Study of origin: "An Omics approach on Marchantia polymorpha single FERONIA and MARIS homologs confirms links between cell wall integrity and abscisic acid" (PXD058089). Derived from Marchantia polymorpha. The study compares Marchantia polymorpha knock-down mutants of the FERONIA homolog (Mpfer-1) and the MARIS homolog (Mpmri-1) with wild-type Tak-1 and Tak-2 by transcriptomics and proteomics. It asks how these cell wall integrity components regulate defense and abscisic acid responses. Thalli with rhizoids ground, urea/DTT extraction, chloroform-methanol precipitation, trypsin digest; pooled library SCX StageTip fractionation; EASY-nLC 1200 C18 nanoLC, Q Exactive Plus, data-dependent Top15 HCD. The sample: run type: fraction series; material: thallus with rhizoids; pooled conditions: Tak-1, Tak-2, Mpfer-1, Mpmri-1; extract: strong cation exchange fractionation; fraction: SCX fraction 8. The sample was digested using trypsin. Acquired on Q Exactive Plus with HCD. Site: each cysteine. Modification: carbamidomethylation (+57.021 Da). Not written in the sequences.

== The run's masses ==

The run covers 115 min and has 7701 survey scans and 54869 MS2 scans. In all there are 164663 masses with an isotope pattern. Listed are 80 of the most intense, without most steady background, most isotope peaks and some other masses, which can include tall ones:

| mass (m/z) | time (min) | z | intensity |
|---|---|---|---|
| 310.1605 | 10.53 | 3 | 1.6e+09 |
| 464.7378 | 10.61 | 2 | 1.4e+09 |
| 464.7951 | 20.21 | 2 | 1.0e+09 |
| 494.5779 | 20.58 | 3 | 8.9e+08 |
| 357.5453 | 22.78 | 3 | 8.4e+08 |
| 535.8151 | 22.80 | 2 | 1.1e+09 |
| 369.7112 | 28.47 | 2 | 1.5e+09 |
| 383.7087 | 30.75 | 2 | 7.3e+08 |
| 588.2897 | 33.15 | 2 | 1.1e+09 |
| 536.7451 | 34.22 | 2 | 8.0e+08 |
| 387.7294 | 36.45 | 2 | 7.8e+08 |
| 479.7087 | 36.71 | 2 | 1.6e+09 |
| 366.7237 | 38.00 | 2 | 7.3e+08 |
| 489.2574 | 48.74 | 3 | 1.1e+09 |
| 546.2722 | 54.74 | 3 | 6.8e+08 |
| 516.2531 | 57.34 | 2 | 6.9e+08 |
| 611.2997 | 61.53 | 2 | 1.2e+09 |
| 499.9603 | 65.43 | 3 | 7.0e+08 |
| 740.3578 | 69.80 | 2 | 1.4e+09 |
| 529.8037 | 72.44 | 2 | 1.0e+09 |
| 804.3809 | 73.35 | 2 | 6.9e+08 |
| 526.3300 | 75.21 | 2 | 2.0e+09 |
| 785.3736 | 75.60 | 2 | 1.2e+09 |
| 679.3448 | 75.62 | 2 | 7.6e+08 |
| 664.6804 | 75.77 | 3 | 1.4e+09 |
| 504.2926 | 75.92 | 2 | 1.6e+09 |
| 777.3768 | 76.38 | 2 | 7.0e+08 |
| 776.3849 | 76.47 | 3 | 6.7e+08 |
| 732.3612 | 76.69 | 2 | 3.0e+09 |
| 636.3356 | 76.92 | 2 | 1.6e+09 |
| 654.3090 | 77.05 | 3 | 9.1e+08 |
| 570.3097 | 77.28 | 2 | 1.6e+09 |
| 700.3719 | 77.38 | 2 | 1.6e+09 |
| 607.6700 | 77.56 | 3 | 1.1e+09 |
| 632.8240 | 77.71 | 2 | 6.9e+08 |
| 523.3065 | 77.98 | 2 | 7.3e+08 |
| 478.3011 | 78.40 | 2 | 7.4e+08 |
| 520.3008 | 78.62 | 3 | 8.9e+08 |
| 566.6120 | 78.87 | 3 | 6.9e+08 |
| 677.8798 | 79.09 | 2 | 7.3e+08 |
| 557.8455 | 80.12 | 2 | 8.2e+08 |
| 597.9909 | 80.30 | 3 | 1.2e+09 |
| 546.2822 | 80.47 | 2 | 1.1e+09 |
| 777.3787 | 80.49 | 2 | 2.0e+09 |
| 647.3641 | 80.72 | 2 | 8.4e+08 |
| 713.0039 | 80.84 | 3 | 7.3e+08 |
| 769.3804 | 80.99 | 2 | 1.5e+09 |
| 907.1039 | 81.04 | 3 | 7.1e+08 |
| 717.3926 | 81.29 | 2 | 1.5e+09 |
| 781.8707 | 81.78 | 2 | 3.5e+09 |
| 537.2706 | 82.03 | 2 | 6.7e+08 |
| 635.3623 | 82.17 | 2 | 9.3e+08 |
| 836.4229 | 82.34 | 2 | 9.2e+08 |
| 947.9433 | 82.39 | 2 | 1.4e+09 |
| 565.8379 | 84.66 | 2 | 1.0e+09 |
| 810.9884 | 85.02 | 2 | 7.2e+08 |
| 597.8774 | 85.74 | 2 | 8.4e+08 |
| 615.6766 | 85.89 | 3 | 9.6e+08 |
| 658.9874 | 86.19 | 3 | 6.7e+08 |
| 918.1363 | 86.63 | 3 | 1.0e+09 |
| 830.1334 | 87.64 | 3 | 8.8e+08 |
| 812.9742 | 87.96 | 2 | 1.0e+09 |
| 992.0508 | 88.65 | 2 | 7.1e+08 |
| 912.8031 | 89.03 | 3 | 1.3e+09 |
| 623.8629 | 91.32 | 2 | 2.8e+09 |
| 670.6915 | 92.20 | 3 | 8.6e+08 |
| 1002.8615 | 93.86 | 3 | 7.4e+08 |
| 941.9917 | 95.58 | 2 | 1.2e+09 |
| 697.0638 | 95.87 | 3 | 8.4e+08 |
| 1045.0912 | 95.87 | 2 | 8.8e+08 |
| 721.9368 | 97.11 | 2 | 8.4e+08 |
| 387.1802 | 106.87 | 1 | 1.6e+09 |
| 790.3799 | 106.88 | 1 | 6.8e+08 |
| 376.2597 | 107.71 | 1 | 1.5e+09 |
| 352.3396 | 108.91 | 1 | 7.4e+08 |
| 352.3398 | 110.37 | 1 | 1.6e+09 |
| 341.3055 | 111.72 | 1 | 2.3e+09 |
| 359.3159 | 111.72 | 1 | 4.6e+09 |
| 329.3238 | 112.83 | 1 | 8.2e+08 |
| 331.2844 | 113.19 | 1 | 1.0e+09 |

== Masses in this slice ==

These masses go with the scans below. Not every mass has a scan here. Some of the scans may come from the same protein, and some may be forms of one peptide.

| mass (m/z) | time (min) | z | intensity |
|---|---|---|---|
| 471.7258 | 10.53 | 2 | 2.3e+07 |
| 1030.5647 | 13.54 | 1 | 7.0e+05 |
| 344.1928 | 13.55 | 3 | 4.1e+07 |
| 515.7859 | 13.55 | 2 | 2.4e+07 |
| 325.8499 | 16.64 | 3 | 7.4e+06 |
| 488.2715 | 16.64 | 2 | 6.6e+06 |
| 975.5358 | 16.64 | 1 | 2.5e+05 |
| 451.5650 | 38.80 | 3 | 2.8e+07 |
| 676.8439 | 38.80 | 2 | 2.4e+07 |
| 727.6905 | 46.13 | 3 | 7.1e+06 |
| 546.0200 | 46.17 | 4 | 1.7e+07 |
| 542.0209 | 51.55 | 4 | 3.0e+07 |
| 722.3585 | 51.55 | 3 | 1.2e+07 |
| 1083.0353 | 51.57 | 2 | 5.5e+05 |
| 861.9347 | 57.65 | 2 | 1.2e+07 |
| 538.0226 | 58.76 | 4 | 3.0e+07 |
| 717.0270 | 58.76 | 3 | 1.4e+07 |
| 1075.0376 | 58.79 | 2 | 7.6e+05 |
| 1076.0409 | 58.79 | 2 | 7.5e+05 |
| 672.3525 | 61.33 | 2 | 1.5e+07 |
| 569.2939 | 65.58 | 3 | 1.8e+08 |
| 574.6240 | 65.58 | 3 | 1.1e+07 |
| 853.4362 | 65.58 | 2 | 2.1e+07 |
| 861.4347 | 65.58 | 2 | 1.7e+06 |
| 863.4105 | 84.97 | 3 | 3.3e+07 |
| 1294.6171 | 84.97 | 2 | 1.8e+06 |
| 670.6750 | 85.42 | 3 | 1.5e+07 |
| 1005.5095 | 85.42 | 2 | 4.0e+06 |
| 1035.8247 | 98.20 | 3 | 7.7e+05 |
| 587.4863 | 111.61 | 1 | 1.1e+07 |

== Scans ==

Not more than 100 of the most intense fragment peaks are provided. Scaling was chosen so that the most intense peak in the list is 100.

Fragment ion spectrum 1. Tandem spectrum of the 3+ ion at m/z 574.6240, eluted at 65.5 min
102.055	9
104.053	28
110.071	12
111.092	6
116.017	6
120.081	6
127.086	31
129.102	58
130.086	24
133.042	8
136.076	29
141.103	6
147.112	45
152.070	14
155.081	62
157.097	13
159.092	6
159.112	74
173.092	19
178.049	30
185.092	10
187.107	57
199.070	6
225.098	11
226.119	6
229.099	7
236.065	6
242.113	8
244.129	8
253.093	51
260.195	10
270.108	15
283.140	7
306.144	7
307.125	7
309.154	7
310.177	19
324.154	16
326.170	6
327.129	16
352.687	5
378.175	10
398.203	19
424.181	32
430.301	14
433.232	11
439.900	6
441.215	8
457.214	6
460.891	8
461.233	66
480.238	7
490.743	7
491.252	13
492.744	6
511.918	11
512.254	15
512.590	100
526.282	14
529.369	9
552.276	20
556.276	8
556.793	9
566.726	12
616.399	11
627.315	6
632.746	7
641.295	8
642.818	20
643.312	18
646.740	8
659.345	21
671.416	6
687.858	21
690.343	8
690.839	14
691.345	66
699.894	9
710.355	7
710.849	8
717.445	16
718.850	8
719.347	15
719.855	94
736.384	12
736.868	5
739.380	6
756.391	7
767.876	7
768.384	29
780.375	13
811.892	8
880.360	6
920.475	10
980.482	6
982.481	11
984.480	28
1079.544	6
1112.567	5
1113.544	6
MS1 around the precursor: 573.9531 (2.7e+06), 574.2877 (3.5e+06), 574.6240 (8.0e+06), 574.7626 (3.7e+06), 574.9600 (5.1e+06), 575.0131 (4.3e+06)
Peak identities: y1 +K 147.112; y2 +Y 310.177; y3 +M[+15.9949] 457.214; y4 +V 556.276; y5 +S 643.312; y6 +I 756.391; y8 +PM 984.480; y8++ 492.744; y9 +K 1112.567; y9++ 556.793; y11++ +GD 642.818; y12++ +P 691.345; y13++ +G 719.855; y13+++ 480.238; y14++ +P 768.384; y14+++ 512.590; y15++ +S 811.892; b2 +VS 187.107; b11 1079.544; y1-H2O 129.102; y1-NH3 130.086; y6-NH3 739.380; y12-CH4SO++ 659.345; y13-CH4SO++ 687.858; y13-H2O++ 710.849; y14-CH4SO++ 736.384; a2 159.112; internal SPG 242.113; internal PGD 270.108; internal PGPG 309.154; internal GPGD 327.129; internal PGDK 398.203; internal PGPGD 424.181; internal PGPGDK 552.276; imm. M 104.053; imm. Y 136.076
Assignment: VSPGPGDKPMISVM[+15.9949]YK, 0.98
Source protein: Uncharacterized protein (AXG93_3506s1130, A0A176VKF2)

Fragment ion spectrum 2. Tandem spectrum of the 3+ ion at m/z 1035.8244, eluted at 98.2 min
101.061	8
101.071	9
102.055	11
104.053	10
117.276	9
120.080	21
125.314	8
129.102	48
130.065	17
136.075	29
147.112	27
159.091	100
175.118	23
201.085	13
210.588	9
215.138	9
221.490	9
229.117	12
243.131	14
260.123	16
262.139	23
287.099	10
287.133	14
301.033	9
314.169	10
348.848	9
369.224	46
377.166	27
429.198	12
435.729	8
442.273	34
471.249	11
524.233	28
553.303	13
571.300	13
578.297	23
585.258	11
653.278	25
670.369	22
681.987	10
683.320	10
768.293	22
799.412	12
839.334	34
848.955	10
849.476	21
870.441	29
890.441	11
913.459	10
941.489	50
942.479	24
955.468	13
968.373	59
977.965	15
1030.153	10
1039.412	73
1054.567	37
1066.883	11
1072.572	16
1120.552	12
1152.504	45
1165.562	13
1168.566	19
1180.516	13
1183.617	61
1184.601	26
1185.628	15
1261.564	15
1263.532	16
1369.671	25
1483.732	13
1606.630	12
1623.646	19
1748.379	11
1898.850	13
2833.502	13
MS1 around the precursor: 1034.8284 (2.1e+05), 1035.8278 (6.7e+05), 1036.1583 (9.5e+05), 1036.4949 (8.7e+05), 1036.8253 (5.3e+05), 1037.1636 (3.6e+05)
Peak identities: y1 +K 147.112; y2 +D 262.139; y3 +D 377.166; y4 +F 524.233; y5 +E 653.278; y6 +D 768.293; y7 +A 839.334; y8 +E 968.373; y9 +A 1039.412; y10 +L 1152.504; y14 1623.646; b5 571.300; b6 +V 670.369; b7 +E 799.412; b8 +A 870.441; b8++ 435.729; b9 +A 941.489; b9++ 471.249; b10 +I 1054.567; b11 +E 1183.617; b12 +W 1369.671; b16++ 913.459; y1-H2O 129.102; y11-NH3 1263.532; y14-NH3 1606.630; b5-H2O 553.303; prec-NH3+++ 1030.153; internal EA 201.085; internal IE-CO 215.138; internal VE 229.117; internal IE 243.131; internal AIE 314.169; internal EEAV 429.198; imm. Q 101.071; imm. E 102.055; imm. F 120.080; imm. W 159.091
Assignment: KIEEAVEAAIEWLDNNQLAEADEFDDK, 0.99
Source protein: a variant or close relative of Uncharacterized protein (AXG93_3506s1130, A0A176VKF2)

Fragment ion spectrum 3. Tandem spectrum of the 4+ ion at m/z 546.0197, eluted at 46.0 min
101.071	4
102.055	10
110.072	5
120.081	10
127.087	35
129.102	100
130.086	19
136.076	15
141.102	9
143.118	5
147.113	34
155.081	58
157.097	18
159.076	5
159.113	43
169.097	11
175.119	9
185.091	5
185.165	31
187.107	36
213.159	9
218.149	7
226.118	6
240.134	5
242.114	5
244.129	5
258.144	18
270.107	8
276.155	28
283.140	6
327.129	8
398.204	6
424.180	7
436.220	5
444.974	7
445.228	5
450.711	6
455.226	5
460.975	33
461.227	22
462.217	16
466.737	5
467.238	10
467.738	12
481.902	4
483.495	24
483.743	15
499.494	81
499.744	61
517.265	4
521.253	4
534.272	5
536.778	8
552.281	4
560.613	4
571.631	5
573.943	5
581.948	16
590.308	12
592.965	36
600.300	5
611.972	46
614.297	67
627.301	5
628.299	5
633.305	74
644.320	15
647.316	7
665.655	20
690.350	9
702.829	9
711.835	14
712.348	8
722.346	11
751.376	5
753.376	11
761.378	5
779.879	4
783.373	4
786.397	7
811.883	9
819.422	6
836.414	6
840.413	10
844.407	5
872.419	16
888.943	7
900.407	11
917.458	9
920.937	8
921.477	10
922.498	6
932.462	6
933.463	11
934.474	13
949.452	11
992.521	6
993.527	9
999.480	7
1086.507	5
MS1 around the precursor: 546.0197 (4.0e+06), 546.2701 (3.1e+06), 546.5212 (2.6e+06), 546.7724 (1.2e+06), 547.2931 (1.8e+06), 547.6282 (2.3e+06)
Against scan 1, the neutral mass is about 459.20 Da heavier. Recurring here: that scan's b2 and y1. Moved by the same mass, divided by the ion's charge: that scan's y8++ to 722.346 (y12++ here), y9++ to 786.397 (y13++ here), y11++ to 872.419 (y15++ here), y12++ to 920.937 (y16++ here), y13++ to 949.452 (y17++ here).
Peak identities: y1 +K 147.113; y2 +E 276.155; y4 +GE 462.217; y5 +K 590.308; y6 +Y 753.376; y7 +M[+15.9949] 900.407; y7++ 450.711; y8 +V 999.480; y9 +S 1086.507; y10++ +I 600.300; y12++ +PM[+15.9949] 722.346; y12+++ 481.902; y13++ +K 786.397; y15++ +GD 872.419; y15+++ 581.948; y16++ +P 920.937; y16+++ 614.297; y17++ +G 949.452; y17+++ 633.305; y18+++ +P 665.655; y18++++ 499.494; y19++++ +S 521.253; b2 +VS 187.107; b17++ 888.943; b17+++ 592.965; y1-H2O 129.102; y1-NH3 130.086; y2-H2O 258.144; y7-CH4SO 836.414; y12-CH4SO++ 690.350; y15-CH4SO++ 840.413; y17-CH4SO++ 917.458; b2-H2O 169.097; a2 159.113; internal SPG 242.114; internal PGD 270.107; internal GPGD 327.129; internal PGDK 398.204; internal PGPGD 424.180; imm. E 102.055; imm. Y 136.076; y18++++ isotope 499.744
Assignment: VSPGPGDKPM[+15.9949]ISVM[+15.9949]YKGEEK, 0.99
Source protein: Uncharacterized protein (AXG93_3506s1130, A0A176VKF2)

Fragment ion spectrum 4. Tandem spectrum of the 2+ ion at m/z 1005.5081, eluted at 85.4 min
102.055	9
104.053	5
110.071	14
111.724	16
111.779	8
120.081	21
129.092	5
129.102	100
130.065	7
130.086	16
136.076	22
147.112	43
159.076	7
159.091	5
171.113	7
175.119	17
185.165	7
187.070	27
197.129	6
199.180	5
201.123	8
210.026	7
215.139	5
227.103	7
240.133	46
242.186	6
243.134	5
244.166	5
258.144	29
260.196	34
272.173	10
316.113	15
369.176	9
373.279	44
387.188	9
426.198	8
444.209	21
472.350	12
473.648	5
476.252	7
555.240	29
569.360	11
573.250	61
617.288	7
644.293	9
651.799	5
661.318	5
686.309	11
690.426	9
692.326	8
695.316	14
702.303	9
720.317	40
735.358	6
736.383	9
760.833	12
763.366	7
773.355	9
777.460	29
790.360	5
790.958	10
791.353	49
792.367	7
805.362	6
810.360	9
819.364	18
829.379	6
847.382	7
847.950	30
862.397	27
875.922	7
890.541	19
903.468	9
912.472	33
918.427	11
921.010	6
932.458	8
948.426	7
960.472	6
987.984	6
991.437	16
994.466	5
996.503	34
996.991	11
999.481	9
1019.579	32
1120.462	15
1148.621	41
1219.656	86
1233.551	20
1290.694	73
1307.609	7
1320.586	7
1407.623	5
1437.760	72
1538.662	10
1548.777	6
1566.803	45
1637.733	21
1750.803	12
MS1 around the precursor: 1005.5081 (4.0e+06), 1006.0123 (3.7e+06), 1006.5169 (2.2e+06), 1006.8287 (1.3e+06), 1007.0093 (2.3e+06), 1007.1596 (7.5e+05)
Peak identities: y1 +K 147.112; y2 +I 260.196; y3 +L 373.279; y4 +V 472.350; y6 +SM 690.426; y7 +S 777.460; y8 +I 890.541; y9 +E 1019.579; y10 +E 1148.621; y11 +A 1219.656; y12 +A 1290.694; y13 +F 1437.760; y14 +E 1566.803; y15++ +K 847.950; y16++ +E 912.472; b2 +GE 187.070; b3 +E 316.113; b4 +K 444.209; b5 +E 573.250; b6 +F 720.317; b7 +A 791.353; b8 +A 862.397; b9 +E 991.437; b10 +E 1120.462; b11 +I 1233.551; b11++ 617.288; b12 +S 1320.586; b13 +S 1407.623; b14 +M 1538.662; b15 +V 1637.733; b15++ 819.364; b16 +L 1750.803; b16++ 875.922; b17++ +I 932.458; y1-H2O 129.102; y1-NH3 130.086; y2-H2O 242.186; y14-H2O 1548.777; y16-H2O++ 903.468; b4-H2O 426.198; b5-H2O 555.240; b6-H2O 702.303; b12-H2O++ 651.799; b13-H2O++ 695.316; b14-H2O++ 760.833; b15-H2O++ 810.360; a2 159.076; a6 692.326; prec-H2O++ 996.503; prec-NH3++ 996.991; internal IS 201.123; internal EI-CO 215.139; internal EK-H2O 240.133; internal EI 243.134; internal EK 258.144; internal EEK-H2O 369.176; internal EEK 387.188; internal KEFA 476.252; imm. E 102.055; imm. M 104.053; imm. F 120.081
Assignment: GEEKEFAAEEISSMVLIK, 0.99
Source protein: a variant or close relative of Uncharacterized protein (AXG93_3506s1130, A0A176VKF2)

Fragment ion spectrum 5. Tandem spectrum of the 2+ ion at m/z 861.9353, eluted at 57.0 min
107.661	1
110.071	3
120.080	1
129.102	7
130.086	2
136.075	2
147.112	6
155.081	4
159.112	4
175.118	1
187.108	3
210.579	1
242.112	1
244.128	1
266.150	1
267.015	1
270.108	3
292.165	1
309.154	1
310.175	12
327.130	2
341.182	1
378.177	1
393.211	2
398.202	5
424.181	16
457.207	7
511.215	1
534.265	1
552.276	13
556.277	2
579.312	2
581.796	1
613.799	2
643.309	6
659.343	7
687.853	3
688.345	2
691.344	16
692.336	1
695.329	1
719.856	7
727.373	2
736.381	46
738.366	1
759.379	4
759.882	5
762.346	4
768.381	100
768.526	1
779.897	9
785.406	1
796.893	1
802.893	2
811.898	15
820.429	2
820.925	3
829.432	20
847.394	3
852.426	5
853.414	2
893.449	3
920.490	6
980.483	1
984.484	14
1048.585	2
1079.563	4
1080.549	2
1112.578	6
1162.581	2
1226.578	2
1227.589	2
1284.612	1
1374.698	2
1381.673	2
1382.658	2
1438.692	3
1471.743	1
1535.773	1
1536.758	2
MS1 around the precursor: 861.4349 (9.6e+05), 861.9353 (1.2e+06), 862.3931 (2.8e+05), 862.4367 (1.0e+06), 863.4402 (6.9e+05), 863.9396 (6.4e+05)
Peak identities: y1 +K 147.112; y2 +Y 310.175; y3 +M[+15.9949] 457.207; y4 +V 556.277; y5 +S 643.309; y8 +PMI 984.484; y9 +K 1112.578; y10 +D 1227.589; y11 +G 1284.612; y12 +P 1381.673; y12++ 691.344; y13 +G 1438.692; y13++ 719.856; y14 +P 1535.773; y14++ 768.381; y15++ +S 811.898; b2 +VS 187.108; b4 +PG 341.182; b8 738.366; b11 +PMI 1079.563; y1-H2O 129.102; y1-NH3 130.086; y2-H2O 292.165; y3-CH4SO 393.211; y5-CH4SO 579.312; y8-CH4SO 920.490; y9-CH4SO 1048.585; y12-CH4SO++ 659.343; y13-CH4SO 1374.698; y13-CH4SO++ 687.853; y14-CH4SO++ 736.381; y14-H2O++ 759.379; y14-NH3++ 759.882; y15-CH4SO++ 779.897; y15-H2O++ 802.893; b3-H2O 266.150; a2 159.112; prec-CH4SO++ 829.432; prec-H2O++ 852.426; internal PG 155.081; internal SPG 242.112; internal DK 244.128; internal PGD 270.108; internal PGPG 309.154; internal GPGD 327.130; internal PGDK 398.202; internal PGPGD 424.181; internal PGPGDK 552.276; imm. Y 136.075
Assignment: VSPGPGDKPMISVM[+15.9949]YK isolated at M+1, 0.99
Source protein: Uncharacterized protein (AXG93_3506s1130, A0A176VKF2)

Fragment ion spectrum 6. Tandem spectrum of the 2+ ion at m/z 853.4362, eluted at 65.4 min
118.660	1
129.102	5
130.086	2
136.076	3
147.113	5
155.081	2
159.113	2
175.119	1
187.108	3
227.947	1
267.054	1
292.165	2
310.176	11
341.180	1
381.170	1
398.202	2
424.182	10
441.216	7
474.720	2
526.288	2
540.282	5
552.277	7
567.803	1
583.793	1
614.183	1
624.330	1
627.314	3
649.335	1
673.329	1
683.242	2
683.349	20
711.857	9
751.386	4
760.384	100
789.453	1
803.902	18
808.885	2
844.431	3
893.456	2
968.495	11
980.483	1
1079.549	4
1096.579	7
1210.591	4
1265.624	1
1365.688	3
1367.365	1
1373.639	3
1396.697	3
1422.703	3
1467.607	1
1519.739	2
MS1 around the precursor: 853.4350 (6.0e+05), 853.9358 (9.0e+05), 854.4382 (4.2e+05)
Against scan 1, the neutral mass is about 15.99 Da lighter. Shared peaks include scan 1's b2, b11, y1 and y2. Moved by the same mass: that scan's y3 to 441.216, y4 to 540.282, y5 to 627.314, y8 to 968.495, y9 to 1096.579.
Peak identities: y1 +K 147.113; y2 +Y 310.176; y3 +M 441.216; y4 +V 540.282; y5 +S 627.314; y8 +PMI 968.495; y9 +K 1096.579; y12 +PGD 1365.688; y12++ 683.349; y13 +G 1422.703; y13++ 711.857; y14 +P 1519.739; y14++ 760.384; y15++ +S 803.902; b2 +VS 187.108; b4 +PG 341.180; b11 1079.549; b12++ +S 583.793; b14 +VM 1396.697; y1-H2O 129.102; y1-NH3 130.086; y2-H2O 292.165; y3-NH3 424.182; y14-H2O++ 751.386; b13-H2O++ 624.330; a2 159.113; prec-H2O++ 844.431; internal PG 155.081; internal PGDK 398.202; internal PGPGDK 552.277; imm. Y 136.076
Assignment: VSPGPGDKPMISVMYK, 0.99
Source protein: Uncharacterized protein (AXG93_3506s1130, A0A176VKF2)

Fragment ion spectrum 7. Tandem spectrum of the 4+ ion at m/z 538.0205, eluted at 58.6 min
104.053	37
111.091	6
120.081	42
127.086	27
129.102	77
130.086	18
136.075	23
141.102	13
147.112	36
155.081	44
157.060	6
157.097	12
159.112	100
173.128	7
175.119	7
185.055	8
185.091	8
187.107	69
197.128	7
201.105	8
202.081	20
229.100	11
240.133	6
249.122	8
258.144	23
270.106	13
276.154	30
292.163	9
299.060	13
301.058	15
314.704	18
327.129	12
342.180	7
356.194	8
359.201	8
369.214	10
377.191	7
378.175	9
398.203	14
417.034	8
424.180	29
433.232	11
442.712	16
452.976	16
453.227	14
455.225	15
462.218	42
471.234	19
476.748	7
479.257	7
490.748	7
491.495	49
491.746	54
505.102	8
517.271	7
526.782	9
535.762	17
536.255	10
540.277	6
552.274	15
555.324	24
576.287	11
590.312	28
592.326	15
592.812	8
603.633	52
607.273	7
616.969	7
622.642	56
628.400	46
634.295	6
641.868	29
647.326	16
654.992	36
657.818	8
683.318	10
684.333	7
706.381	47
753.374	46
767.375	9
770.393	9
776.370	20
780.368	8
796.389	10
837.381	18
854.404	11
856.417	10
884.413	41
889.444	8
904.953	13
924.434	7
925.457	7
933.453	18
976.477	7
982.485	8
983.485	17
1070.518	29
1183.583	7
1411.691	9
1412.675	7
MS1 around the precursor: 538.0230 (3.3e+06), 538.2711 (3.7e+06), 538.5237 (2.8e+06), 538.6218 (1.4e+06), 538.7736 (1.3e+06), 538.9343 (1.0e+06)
Against scan 3, the neutral mass is about 32.00 Da lighter. Recurring here: scan 3's b2, y1, y2, y4, y5 and y6. Shifted by that mass, divided by the ion's charge: scan 3's y12+++ to 471.234, y13++ to 770.393, y15++ to 856.417, y16++ to 904.953, y16+++ to 603.633.
Peak identities: y1 +K 147.112; y2 +E 276.154; y4 +GE 462.218; y5 +K 590.312; y6 +Y 753.374; y6++ 377.191; y7 +M 884.413; y7++ 442.712; y8 +V 983.485; y9 +S 1070.518; y9++ 535.762; y10 +I 1183.583; y11++ +M 657.818; y12 +P 1411.691; y12+++ 471.234; y13++ +K 770.393; y14+++ +D 552.274; y15++ +G 856.417; y16++ +P 904.953; y16+++ 603.633; y17++ +G 933.453; y17+++ 622.642; y18+++ +P 654.992; y18++++ 491.495; b2 +VS 187.107; b11++ 540.277; y1-H2O 129.102; y1-NH3 130.086; y2-H2O 258.144; a2 159.112; internal PG-CO 127.086; internal PG 155.081; internal SP-CO 157.097; internal SP 185.091; internal PM-CO 201.105; internal PM 229.100; internal PGD 270.106; internal YK 292.163; internal GPGD 327.129; internal PGDK 398.203; internal PGPGD 424.180; imm. M 104.053; imm. Y 136.075; y18++++ isotope 491.746
Assignment: VSPGPGDKPMISVMYKGEEK, 0.99
Source protein: Uncharacterized protein (AXG93_3506s1130, A0A176VKF2)

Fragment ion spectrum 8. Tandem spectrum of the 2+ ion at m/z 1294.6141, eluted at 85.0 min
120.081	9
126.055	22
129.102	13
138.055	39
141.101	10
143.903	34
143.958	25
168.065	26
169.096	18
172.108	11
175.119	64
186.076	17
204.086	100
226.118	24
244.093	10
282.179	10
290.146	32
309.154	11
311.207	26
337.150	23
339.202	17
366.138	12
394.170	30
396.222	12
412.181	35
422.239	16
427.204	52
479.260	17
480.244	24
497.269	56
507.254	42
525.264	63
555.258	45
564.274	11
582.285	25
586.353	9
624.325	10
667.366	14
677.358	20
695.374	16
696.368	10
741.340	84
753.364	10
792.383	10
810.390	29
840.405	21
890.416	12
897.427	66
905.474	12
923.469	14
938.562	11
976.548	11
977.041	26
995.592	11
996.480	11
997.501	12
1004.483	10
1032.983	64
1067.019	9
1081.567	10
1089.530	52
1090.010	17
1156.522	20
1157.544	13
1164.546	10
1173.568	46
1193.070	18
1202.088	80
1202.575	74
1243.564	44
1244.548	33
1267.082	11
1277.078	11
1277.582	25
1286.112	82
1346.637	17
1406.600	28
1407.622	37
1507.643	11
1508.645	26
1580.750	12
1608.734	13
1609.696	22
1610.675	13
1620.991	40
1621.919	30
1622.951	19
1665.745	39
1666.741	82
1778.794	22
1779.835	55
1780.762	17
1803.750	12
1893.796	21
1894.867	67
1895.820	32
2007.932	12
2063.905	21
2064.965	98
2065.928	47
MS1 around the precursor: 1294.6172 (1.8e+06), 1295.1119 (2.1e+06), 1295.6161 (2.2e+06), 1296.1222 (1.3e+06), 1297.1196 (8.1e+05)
Peak identities: y1 +R 175.119; y2 +D 290.146; y3 +H 427.204; y4 +Q 555.258; y5 +W 741.340; y6 +V 840.405; y7 +G 897.427; y9 +CV 1156.522; y10 +S 1243.564; y11 +Y 1406.600; y13 +TT 1608.734; y14 +G 1665.745; y15 +L 1778.794; b3 +GEG 244.093; b5 +PA 412.181; b6 +I 525.264; b7 +G 582.285; b8 +I 695.374; b9 +D 810.390; b10 +L 923.469; b12 +GT 1081.567; y21-NH3++ 1164.546; y22-NH3++ 1193.070; b5-H2O 394.170; b6-H2O 507.254; b7-H2O 564.274; b8-H2O 677.358; b9-H2O 792.383; b10-H2O 905.474; a6 497.269; prec-NH3++ 1286.112; internal GPA 226.118; internal PAI 282.179; internal GPAI 339.202
Assignment: GEGPAIGIDLGTTYSCVGVWQHDR, 0.99
Source protein: Uncharacterized protein (AXG93_3506s1130, A0A176VKF2)

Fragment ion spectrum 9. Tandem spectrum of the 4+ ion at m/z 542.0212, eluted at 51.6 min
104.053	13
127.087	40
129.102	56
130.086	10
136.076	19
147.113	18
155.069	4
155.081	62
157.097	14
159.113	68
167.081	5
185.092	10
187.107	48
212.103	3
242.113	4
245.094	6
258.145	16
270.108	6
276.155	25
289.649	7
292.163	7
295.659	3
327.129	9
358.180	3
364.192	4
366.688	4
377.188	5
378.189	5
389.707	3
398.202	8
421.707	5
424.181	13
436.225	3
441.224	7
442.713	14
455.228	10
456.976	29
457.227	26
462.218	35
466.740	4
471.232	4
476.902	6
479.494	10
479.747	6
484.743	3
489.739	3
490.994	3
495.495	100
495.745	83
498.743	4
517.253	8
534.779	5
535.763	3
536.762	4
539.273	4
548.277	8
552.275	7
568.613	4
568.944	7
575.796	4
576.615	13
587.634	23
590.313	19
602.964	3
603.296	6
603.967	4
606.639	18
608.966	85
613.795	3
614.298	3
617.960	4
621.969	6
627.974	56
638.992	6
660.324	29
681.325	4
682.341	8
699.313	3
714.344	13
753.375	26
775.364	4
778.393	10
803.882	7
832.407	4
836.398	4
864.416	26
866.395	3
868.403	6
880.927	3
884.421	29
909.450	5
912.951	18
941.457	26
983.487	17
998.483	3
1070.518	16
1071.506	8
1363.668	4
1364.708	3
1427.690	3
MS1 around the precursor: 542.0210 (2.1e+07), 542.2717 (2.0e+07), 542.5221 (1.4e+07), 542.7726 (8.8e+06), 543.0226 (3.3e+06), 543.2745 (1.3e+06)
Relative to scan 3, this peptide measures about 15.99 Da lighter. Shared peaks include that scan's b2, y1, y2, y4, y5 and y6. Moved by the same mass, divided by the ion's charge: scan 3's b17++ to 880.927, b17+++ to 587.634, y7 to 884.421, y7++ to 442.713, y8 to 983.487.
Peak identities: y1 +K 147.113; y2 +E 276.155; y4 +GE 462.218; y5 +K 590.313; y5++ 295.659; y6 +Y 753.375; y6++ 377.188; y7 +M 884.421; y7++ 442.713; y8 +V 983.487; y9 +S 1070.518; y9++ 535.763; y12 +PM[+15.9949]I 1427.690; y12++ 714.344; y13++ +K 778.393; y15++ +GD 864.416; y15+++ 576.615; y16++ +P 912.951; y16+++ 608.966; y17++ +G 941.457; y17+++ 627.974; y17++++ 471.232; y18+++ +P 660.324; y18++++ 495.495; y19++++ +S 517.253; b2 +VS 187.107; b11++ 548.277; b16+++ 568.613; b17++ +G 880.927; b17+++ 587.634; y1-H2O 129.102; y1-NH3 130.086; y2-H2O 258.145; y7-H2O 866.395; b11-H2O++ 539.273; a2 159.113; internal PG-CO 127.087; internal PG 155.081; internal SP-CO 157.097; internal SP-H2O 167.081; internal SP 185.092; internal GPG 212.103; internal SPG 242.113; internal PM[+15.9949] 245.094; internal PGD 270.108; internal YK 292.163; internal GPGD 327.129; internal PM[+15.9949]I 358.180; internal PGDK 398.202; internal PGPGD 424.181; internal PGPGDK 552.275; imm. M 104.053; imm. Y 136.076; y18++++ isotope 495.745; b16+++ isotope 568.944
Assignment: VSPGPGDKPM[+15.9949]ISVMYKGEEK, 0.99
Source protein: Uncharacterized protein (AXG93_3506s1130, A0A176VKF2)

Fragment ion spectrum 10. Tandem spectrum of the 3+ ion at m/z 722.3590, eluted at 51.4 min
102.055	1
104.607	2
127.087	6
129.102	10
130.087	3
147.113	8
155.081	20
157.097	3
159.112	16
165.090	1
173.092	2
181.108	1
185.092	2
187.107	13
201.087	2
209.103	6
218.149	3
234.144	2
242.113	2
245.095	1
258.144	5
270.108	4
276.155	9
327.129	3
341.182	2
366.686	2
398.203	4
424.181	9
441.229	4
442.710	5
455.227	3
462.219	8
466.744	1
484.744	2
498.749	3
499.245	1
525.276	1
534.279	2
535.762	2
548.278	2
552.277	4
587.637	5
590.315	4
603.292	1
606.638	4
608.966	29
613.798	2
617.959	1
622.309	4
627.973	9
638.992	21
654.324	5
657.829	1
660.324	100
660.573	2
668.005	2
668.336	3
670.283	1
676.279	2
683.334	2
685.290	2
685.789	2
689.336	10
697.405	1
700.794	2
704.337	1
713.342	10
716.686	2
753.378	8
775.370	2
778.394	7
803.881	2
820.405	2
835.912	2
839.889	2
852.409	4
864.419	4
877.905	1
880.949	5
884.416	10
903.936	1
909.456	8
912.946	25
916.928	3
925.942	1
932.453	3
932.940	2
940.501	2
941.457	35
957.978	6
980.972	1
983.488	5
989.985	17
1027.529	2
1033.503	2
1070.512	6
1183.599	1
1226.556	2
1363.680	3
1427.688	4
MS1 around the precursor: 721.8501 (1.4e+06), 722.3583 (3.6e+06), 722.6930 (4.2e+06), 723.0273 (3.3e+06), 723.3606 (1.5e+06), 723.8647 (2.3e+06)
The same neutral mass as scan 9, in a different charge state and at about the same time. The peaks in common include that scan's y9++, y12, y13++, y15++, y16++, y17++, y17+++ and y18+++.
Peak identities: y1 +K 147.113; y2 +E 276.155; y4 +GE 462.219; y5 +K 590.315; y6 +Y 753.378; y7 +M 884.416; y7++ 442.710; y8 +V 983.488; y9 +S 1070.512; y9++ 535.762; y10 +I 1183.599; y12 +PM[+15.9949] 1427.688; y13++ +K 778.394; y14++ +D 835.912; y15++ +G 864.419; y16++ +P 912.946; y17++ +G 941.457; y17+++ 627.973; y18++ +P 989.985; y18+++ 660.324; y19++ +S 1033.503; y19+++ 689.336; b2 +VS 187.107; b4 +PG 341.182; b11++ 548.278; y1-H2O 129.102; y1-NH3 130.087; y2-H2O 258.144; y16-CH4SO++ 880.949; y16-H2O++ 903.936; y17-CH4SO++ 909.456; y17-H2O++ 932.453; y17-NH3++ 932.940; y18-CH4SO++ 957.978; y18-H2O++ 980.972; a2 159.112; prec-NH3+++ 716.686; internal SPG 242.113; internal PGD 270.108; internal GPGD 327.129; internal PGDK 398.203; internal PGPGD 424.181; internal PGPGDK 552.277; imm. E 102.055
Assignment: VSPGPGDKPM[+15.9949]ISVMYKGEEK, 0.99
Source protein: Uncharacterized protein (AXG93_3506s1130, A0A176VKF2)

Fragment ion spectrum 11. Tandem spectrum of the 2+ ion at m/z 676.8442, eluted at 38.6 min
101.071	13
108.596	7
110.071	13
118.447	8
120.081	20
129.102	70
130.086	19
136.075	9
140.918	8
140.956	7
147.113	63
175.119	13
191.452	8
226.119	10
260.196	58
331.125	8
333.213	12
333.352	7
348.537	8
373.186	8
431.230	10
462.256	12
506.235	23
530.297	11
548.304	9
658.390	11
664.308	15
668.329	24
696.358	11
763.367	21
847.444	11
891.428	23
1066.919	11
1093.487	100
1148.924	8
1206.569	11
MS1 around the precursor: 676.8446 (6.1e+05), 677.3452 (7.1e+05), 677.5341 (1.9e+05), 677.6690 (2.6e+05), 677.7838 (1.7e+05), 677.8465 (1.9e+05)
Peak identities: y1 +K 147.113; y2 +I 260.196; y4 +SD 462.256; y8 847.444; b4 506.235; b6 +AS 664.308; b7 +V 763.367; b8 +Q 891.428; b10 +SD 1093.487; b11 +I 1206.569; y1-H2O 129.102; y1-NH3 130.086; b7-H2O++ 373.186; prec-NH3++ 668.329; internal QSD 331.125; imm. Q 101.071; imm. F 120.081
Assignment: RFSDASVQSDIK, 0.99
Source protein: Uncharacterized protein (AXG93_3506s1130, A0A176VKF2)

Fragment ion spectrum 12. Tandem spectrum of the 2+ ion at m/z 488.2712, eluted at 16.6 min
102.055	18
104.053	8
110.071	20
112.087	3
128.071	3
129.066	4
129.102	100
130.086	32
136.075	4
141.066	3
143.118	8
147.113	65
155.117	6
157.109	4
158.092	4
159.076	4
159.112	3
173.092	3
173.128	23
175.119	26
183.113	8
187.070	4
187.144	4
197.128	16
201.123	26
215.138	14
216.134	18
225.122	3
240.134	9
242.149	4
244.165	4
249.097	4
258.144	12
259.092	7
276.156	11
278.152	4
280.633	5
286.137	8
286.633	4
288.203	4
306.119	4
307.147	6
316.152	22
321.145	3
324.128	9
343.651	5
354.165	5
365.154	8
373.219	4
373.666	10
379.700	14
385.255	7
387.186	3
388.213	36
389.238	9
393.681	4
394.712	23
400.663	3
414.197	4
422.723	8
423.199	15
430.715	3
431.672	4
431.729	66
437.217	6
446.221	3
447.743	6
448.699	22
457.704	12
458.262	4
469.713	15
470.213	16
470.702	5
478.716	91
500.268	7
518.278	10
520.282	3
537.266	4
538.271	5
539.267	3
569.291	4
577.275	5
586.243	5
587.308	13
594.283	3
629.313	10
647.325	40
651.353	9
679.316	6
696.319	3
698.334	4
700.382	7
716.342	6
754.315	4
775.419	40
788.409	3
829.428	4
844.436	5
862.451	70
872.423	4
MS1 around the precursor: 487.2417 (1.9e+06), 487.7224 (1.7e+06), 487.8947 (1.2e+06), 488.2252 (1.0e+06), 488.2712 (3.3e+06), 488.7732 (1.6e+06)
Peak identities: y1 +K 147.113; y2 +E 276.156; y3 +I 389.238; y4 +E 518.278; y5 +E 647.325; y6 +K 775.419; y6++ 388.213; y7 +S 862.451; y7++ 431.729; b2 +LS 201.123; b4 +KE 458.262; b5 +E 587.308; b6 +I 700.382; b7 +E 829.428; y1-H2O 129.102; y1-NH3 130.086; y2-H2O 258.144; y4-H2O 500.268; y5-H2O 629.313; y6-NH3++ 379.700; y7-H2O 844.436; y7-H2O++ 422.723; b2-H2O 183.113; b5-H2O 569.291; a2 173.128; internal SK 216.134; internal EE 259.092; internal KEE 387.186; imm. E 102.055
Assignment: LSKEEIEK, 0.99
Source protein: a variant or close relative of Uncharacterized protein (AXG93_3506s1130, A0A176VKF2)

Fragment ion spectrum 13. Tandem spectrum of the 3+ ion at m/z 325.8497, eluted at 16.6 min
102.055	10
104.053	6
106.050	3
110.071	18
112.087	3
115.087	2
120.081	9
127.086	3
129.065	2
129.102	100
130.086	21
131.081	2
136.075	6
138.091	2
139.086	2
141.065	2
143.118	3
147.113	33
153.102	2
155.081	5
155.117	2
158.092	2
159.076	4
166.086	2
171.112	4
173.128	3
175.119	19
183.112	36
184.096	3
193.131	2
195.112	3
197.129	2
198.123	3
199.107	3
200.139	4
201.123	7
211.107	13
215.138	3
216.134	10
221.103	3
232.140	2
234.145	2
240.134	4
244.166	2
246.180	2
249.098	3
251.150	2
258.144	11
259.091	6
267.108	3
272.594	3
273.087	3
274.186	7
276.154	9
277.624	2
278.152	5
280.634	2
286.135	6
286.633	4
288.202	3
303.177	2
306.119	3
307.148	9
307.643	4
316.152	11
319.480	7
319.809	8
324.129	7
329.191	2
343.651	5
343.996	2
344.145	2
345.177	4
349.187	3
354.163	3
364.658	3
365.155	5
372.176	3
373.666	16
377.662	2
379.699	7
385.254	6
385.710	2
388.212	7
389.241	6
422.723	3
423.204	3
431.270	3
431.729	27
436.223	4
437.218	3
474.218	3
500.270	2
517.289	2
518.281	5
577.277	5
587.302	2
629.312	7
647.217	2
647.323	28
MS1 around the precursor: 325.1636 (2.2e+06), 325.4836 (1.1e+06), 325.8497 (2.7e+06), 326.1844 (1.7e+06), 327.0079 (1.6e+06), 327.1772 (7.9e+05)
Same neutral mass as scan 12, in a different charge state and at about the same time. The peaks in common include that scan's b5, y1, y2, y3, y4, y5, y6++ and y7++.
Peak identities: y1 +K 147.113; y2 +E 276.154; y3 +I 389.241; y4 +E 518.281; y5 +E 647.323; y6++ +K 388.212; y7++ +S 431.729; b2 +LS 201.123; b5 +KEE 587.302; y1-H2O 129.102; y1-NH3 130.086; y2-H2O 258.144; y4-H2O 500.270; y5-H2O 629.312; y6-NH3++ 379.699; y7-H2O++ 422.723; b2-H2O 183.112; a2 173.128; internal SKE 345.177; internal EEI-H2O 354.163; internal EEI 372.176; internal SKEE 474.218; imm. E 102.055
Assignment: LSKEEIEK, 0.99
Source protein: a variant or close relative of Uncharacterized protein (AXG93_3506s1130, A0A176VKF2)

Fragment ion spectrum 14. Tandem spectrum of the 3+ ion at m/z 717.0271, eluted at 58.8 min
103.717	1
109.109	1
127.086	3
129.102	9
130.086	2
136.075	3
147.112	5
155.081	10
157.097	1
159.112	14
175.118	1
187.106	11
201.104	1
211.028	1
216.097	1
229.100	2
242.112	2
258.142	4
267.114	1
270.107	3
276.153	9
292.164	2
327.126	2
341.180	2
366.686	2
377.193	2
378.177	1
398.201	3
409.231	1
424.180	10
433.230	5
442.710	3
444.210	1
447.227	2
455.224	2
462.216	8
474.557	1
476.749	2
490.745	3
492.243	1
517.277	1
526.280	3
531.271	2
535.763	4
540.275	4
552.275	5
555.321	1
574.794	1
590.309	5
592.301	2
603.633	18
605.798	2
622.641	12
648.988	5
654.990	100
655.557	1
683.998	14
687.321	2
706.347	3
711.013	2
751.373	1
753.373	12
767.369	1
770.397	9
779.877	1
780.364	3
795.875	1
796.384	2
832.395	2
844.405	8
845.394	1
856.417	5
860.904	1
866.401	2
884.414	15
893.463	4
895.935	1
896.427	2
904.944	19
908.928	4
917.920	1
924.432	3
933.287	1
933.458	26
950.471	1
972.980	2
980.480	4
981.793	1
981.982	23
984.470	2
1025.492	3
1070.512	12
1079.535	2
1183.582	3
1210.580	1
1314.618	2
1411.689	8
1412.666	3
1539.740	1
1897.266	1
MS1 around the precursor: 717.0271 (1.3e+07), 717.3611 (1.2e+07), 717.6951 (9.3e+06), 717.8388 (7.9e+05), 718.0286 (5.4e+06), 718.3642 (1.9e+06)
The same neutral mass as scan 7, in a different charge state and at about the same time. Recurring here: that scan's y9++, y12, y13++, y15++, y16++, y17++, y17+++ and y18+++.
Peak identities: y1 +K 147.112; y2 +E 276.153; y4 +GE 462.216; y5 +K 590.309; y6 +Y 753.373; y6++ 377.193; y7 +M 884.414; y7++ 442.710; y8++ +V 492.243; y9 +S 1070.512; y9++ 535.763; y10++ +I 592.301; y12 +PM 1411.689; y12++ 706.347; y13++ +K 770.397; y15++ +GD 856.417; y16++ +P 904.944; y17++ +G 933.458; y17+++ 622.641; y18++ +P 981.982; y18+++ 654.990; y19++ +S 1025.492; y19+++ 683.998; b2 +VS 187.106; b4 +PG 341.180; b11++ 540.275; y1-H2O 129.102; y1-NH3 130.086; y2-H2O 258.142; y4-H2O 444.210; y7-H2O 866.401; y16-H2O++ 895.935; y16-NH3++ 896.427; y18-H2O++ 972.980; b11-H2O++ 531.271; b12-H2O++ 574.794; a2 159.112; prec-H2O+++ 711.013; internal PG-CO 127.086; internal PG 155.081; internal PM-CO 201.104; internal PM 229.100; internal SPG 242.112; internal PGD 270.107; internal YK 292.164; internal GPGD 327.126; internal PGDK 398.201; internal PGPGD 424.180; internal PGPGDK 552.275; imm. Y 136.075
Assignment: VSPGPGDKPMISVMYKGEEK, 0.99
Source protein: Uncharacterized protein (AXG93_3506s1130, A0A176VKF2)

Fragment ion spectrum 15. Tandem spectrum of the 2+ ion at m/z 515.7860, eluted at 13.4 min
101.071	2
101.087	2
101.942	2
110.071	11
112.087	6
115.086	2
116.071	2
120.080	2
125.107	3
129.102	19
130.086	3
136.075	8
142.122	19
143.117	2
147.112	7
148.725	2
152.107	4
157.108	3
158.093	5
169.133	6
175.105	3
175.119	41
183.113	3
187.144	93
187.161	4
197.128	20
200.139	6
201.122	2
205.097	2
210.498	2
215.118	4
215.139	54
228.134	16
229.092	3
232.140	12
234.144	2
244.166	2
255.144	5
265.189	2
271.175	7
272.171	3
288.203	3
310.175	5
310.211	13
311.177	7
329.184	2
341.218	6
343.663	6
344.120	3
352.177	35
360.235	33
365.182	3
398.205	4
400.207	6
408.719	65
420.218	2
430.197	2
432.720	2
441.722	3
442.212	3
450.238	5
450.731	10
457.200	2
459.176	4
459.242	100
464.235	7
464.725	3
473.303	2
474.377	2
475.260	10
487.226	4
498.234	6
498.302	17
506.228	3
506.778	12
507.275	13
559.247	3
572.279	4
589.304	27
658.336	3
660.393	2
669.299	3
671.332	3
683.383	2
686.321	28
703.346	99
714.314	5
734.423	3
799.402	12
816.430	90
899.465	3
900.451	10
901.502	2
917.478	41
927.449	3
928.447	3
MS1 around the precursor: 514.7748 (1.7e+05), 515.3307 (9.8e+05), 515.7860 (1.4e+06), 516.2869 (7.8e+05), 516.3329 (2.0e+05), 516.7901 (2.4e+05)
Peak identities: y1 +R 175.119; y2 +G 232.140; y3 +K 360.235; y4 +D 475.260; y5 +N 589.304; y6 +N 703.346; y6++ 352.177; y7 +I 816.430; y7++ 408.719; y8 +T 917.478; y8++ 459.242; b2 +IT 215.139; b6 671.332; y1-H2O 157.108; y1-NH3 158.093; y5-NH3 572.279; y6-NH3 686.321; y6-NH3++ 343.663; y7-NH3 799.402; y7-NH3++ 400.207; y8-H2O 899.465; y8-NH3 900.451; y8-H2O++ 450.238; y8-NH3++ 450.731; b2-H2O 197.128; b3-H2O 310.211; b8-NH3++ 420.218; a2 187.144; prec-H2O++ 506.778; prec-NH3++ 507.275; internal IN-CO 200.139; internal IN 228.134; internal NN 229.092; internal TIN 329.184; internal NND 344.120; internal INND 457.200; imm. R-NH3 112.087
Assignment: ITINNDKGR, 0.99
Source protein: a variant or close relative of Uncharacterized protein (AXG93_3506s1130, A0A176VKF2)

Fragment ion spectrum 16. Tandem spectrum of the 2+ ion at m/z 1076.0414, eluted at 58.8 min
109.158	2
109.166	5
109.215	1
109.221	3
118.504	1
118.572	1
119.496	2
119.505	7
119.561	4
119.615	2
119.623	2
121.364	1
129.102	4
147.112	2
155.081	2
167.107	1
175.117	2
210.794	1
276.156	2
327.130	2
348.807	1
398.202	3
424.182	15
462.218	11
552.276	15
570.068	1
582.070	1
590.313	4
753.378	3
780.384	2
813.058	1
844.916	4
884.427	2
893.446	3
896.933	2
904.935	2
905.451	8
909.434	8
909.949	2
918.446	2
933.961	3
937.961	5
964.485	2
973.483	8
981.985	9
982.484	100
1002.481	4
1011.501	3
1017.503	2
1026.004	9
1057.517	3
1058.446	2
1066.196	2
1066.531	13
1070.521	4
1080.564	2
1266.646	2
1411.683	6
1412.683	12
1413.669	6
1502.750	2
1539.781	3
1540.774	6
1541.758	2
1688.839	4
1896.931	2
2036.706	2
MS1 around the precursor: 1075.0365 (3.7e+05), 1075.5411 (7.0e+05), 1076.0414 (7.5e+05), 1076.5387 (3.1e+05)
Peak identities: y1 +K 147.112; y2 +E 276.156; y4 +GE 462.218; y5 +K 590.313; y6 +Y 753.378; y7 +M 884.427; y9 +SV 1070.521; y12 +PMI 1411.683; y13 +K 1539.781; y16++ +PGD 904.935; y18++ +PG 981.985; b15++ 780.384; y1-H2O 129.102; y18-NH3++ 973.483; b15-H2O 1541.758; prec-NH3++ 1066.531; internal GPGD 327.130; internal PGDK 398.202; internal PGPGD 424.182; internal PGPGDK 552.276; y18++ isotope 982.484; y12 isotope 1412.683; y13 isotope 1540.774
Assignment: VSPGPGDKPMISVMYKGEEK isolated at M+2, 0.99
Source protein: Uncharacterized protein (AXG93_3506s1130, A0A176VKF2)

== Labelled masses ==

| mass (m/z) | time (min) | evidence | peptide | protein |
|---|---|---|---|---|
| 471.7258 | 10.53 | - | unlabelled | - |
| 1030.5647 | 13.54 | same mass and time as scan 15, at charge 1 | ITINNDKGR | a variant or close relative of Uncharacterized protein (A0A176VKF2) |
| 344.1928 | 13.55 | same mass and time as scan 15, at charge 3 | ITINNDKGR | a variant or close relative of Uncharacterized protein (A0A176VKF2) |
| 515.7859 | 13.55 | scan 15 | ITINNDKGR | a variant or close relative of Uncharacterized protein (A0A176VKF2) |
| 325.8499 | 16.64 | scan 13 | LSKEEIEK | a variant or close relative of Uncharacterized protein (A0A176VKF2) |
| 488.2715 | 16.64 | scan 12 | LSKEEIEK | a variant or close relative of Uncharacterized protein (A0A176VKF2) |
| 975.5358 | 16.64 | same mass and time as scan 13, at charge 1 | LSKEEIEK | a variant or close relative of Uncharacterized protein (A0A176VKF2) |
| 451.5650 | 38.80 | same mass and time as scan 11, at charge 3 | RFSDASVQSDIK | Uncharacterized protein (A0A176VKF2) |
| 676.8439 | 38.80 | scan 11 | RFSDASVQSDIK | Uncharacterized protein (A0A176VKF2) |
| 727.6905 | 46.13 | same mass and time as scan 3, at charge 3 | VSPGPGDKPM[+15.9949]ISVM[+15.9949]YKGEEK | Uncharacterized protein (A0A176VKF2) |
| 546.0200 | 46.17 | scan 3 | VSPGPGDKPM[+15.9949]ISVM[+15.9949]YKGEEK | Uncharacterized protein (A0A176VKF2) |
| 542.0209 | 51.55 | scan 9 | VSPGPGDKPM[+15.9949]ISVMYKGEEK | Uncharacterized protein (A0A176VKF2) |
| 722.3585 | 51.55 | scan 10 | VSPGPGDKPM[+15.9949]ISVMYKGEEK | Uncharacterized protein (A0A176VKF2) |
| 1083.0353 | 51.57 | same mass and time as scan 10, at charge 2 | VSPGPGDKPM[+15.9949]ISVMYKGEEK | Uncharacterized protein (A0A176VKF2) |
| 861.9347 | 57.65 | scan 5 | VSPGPGDKPMISVM[+15.9949]YK isolated at M+1 | Uncharacterized protein (A0A176VKF2) |
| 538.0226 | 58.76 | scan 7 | VSPGPGDKPMISVMYKGEEK | Uncharacterized protein (A0A176VKF2) |
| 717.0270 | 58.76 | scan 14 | VSPGPGDKPMISVMYKGEEK | Uncharacterized protein (A0A176VKF2) |
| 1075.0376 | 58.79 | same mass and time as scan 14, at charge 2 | VSPGPGDKPMISVMYKGEEK | Uncharacterized protein (A0A176VKF2) |
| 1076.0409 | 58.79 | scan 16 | VSPGPGDKPMISVMYKGEEK isolated at M+2 | Uncharacterized protein (A0A176VKF2) |
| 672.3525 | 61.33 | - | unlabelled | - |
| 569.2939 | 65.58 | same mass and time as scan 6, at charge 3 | VSPGPGDKPMISVMYK | Uncharacterized protein (A0A176VKF2) |
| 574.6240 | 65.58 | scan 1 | VSPGPGDKPMISVM[+15.9949]YK | Uncharacterized protein (A0A176VKF2) |
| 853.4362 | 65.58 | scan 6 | VSPGPGDKPMISVMYK | Uncharacterized protein (A0A176VKF2) |
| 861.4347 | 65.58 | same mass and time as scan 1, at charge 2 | VSPGPGDKPMISVM[+15.9949]YK | Uncharacterized protein (A0A176VKF2) |
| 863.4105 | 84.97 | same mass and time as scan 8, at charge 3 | GEGPAIGIDLGTTYSCVGVWQHDR | Uncharacterized protein (A0A176VKF2) |
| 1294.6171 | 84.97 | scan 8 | GEGPAIGIDLGTTYSCVGVWQHDR | Uncharacterized protein (A0A176VKF2) |
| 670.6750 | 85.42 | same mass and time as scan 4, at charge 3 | GEEKEFAAEEISSMVLIK | a variant or close relative of Uncharacterized protein (A0A176VKF2) |
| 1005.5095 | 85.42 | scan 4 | GEEKEFAAEEISSMVLIK | a variant or close relative of Uncharacterized protein (A0A176VKF2) |
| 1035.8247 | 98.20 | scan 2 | KIEEAVEAAIEWLDNNQLAEADEFDDK | a variant or close relative of Uncharacterized protein (A0A176VKF2) |
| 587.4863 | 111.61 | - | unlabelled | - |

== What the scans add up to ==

- Scans 1, 2, 3, 4, 5, 6, 7, 8, 9, 10, 11, 12, 13, 14, 15 and 16: 8 peptides of Uncharacterized protein (AXG93_3506s1130, A0A176VKF2) or of its close relatives.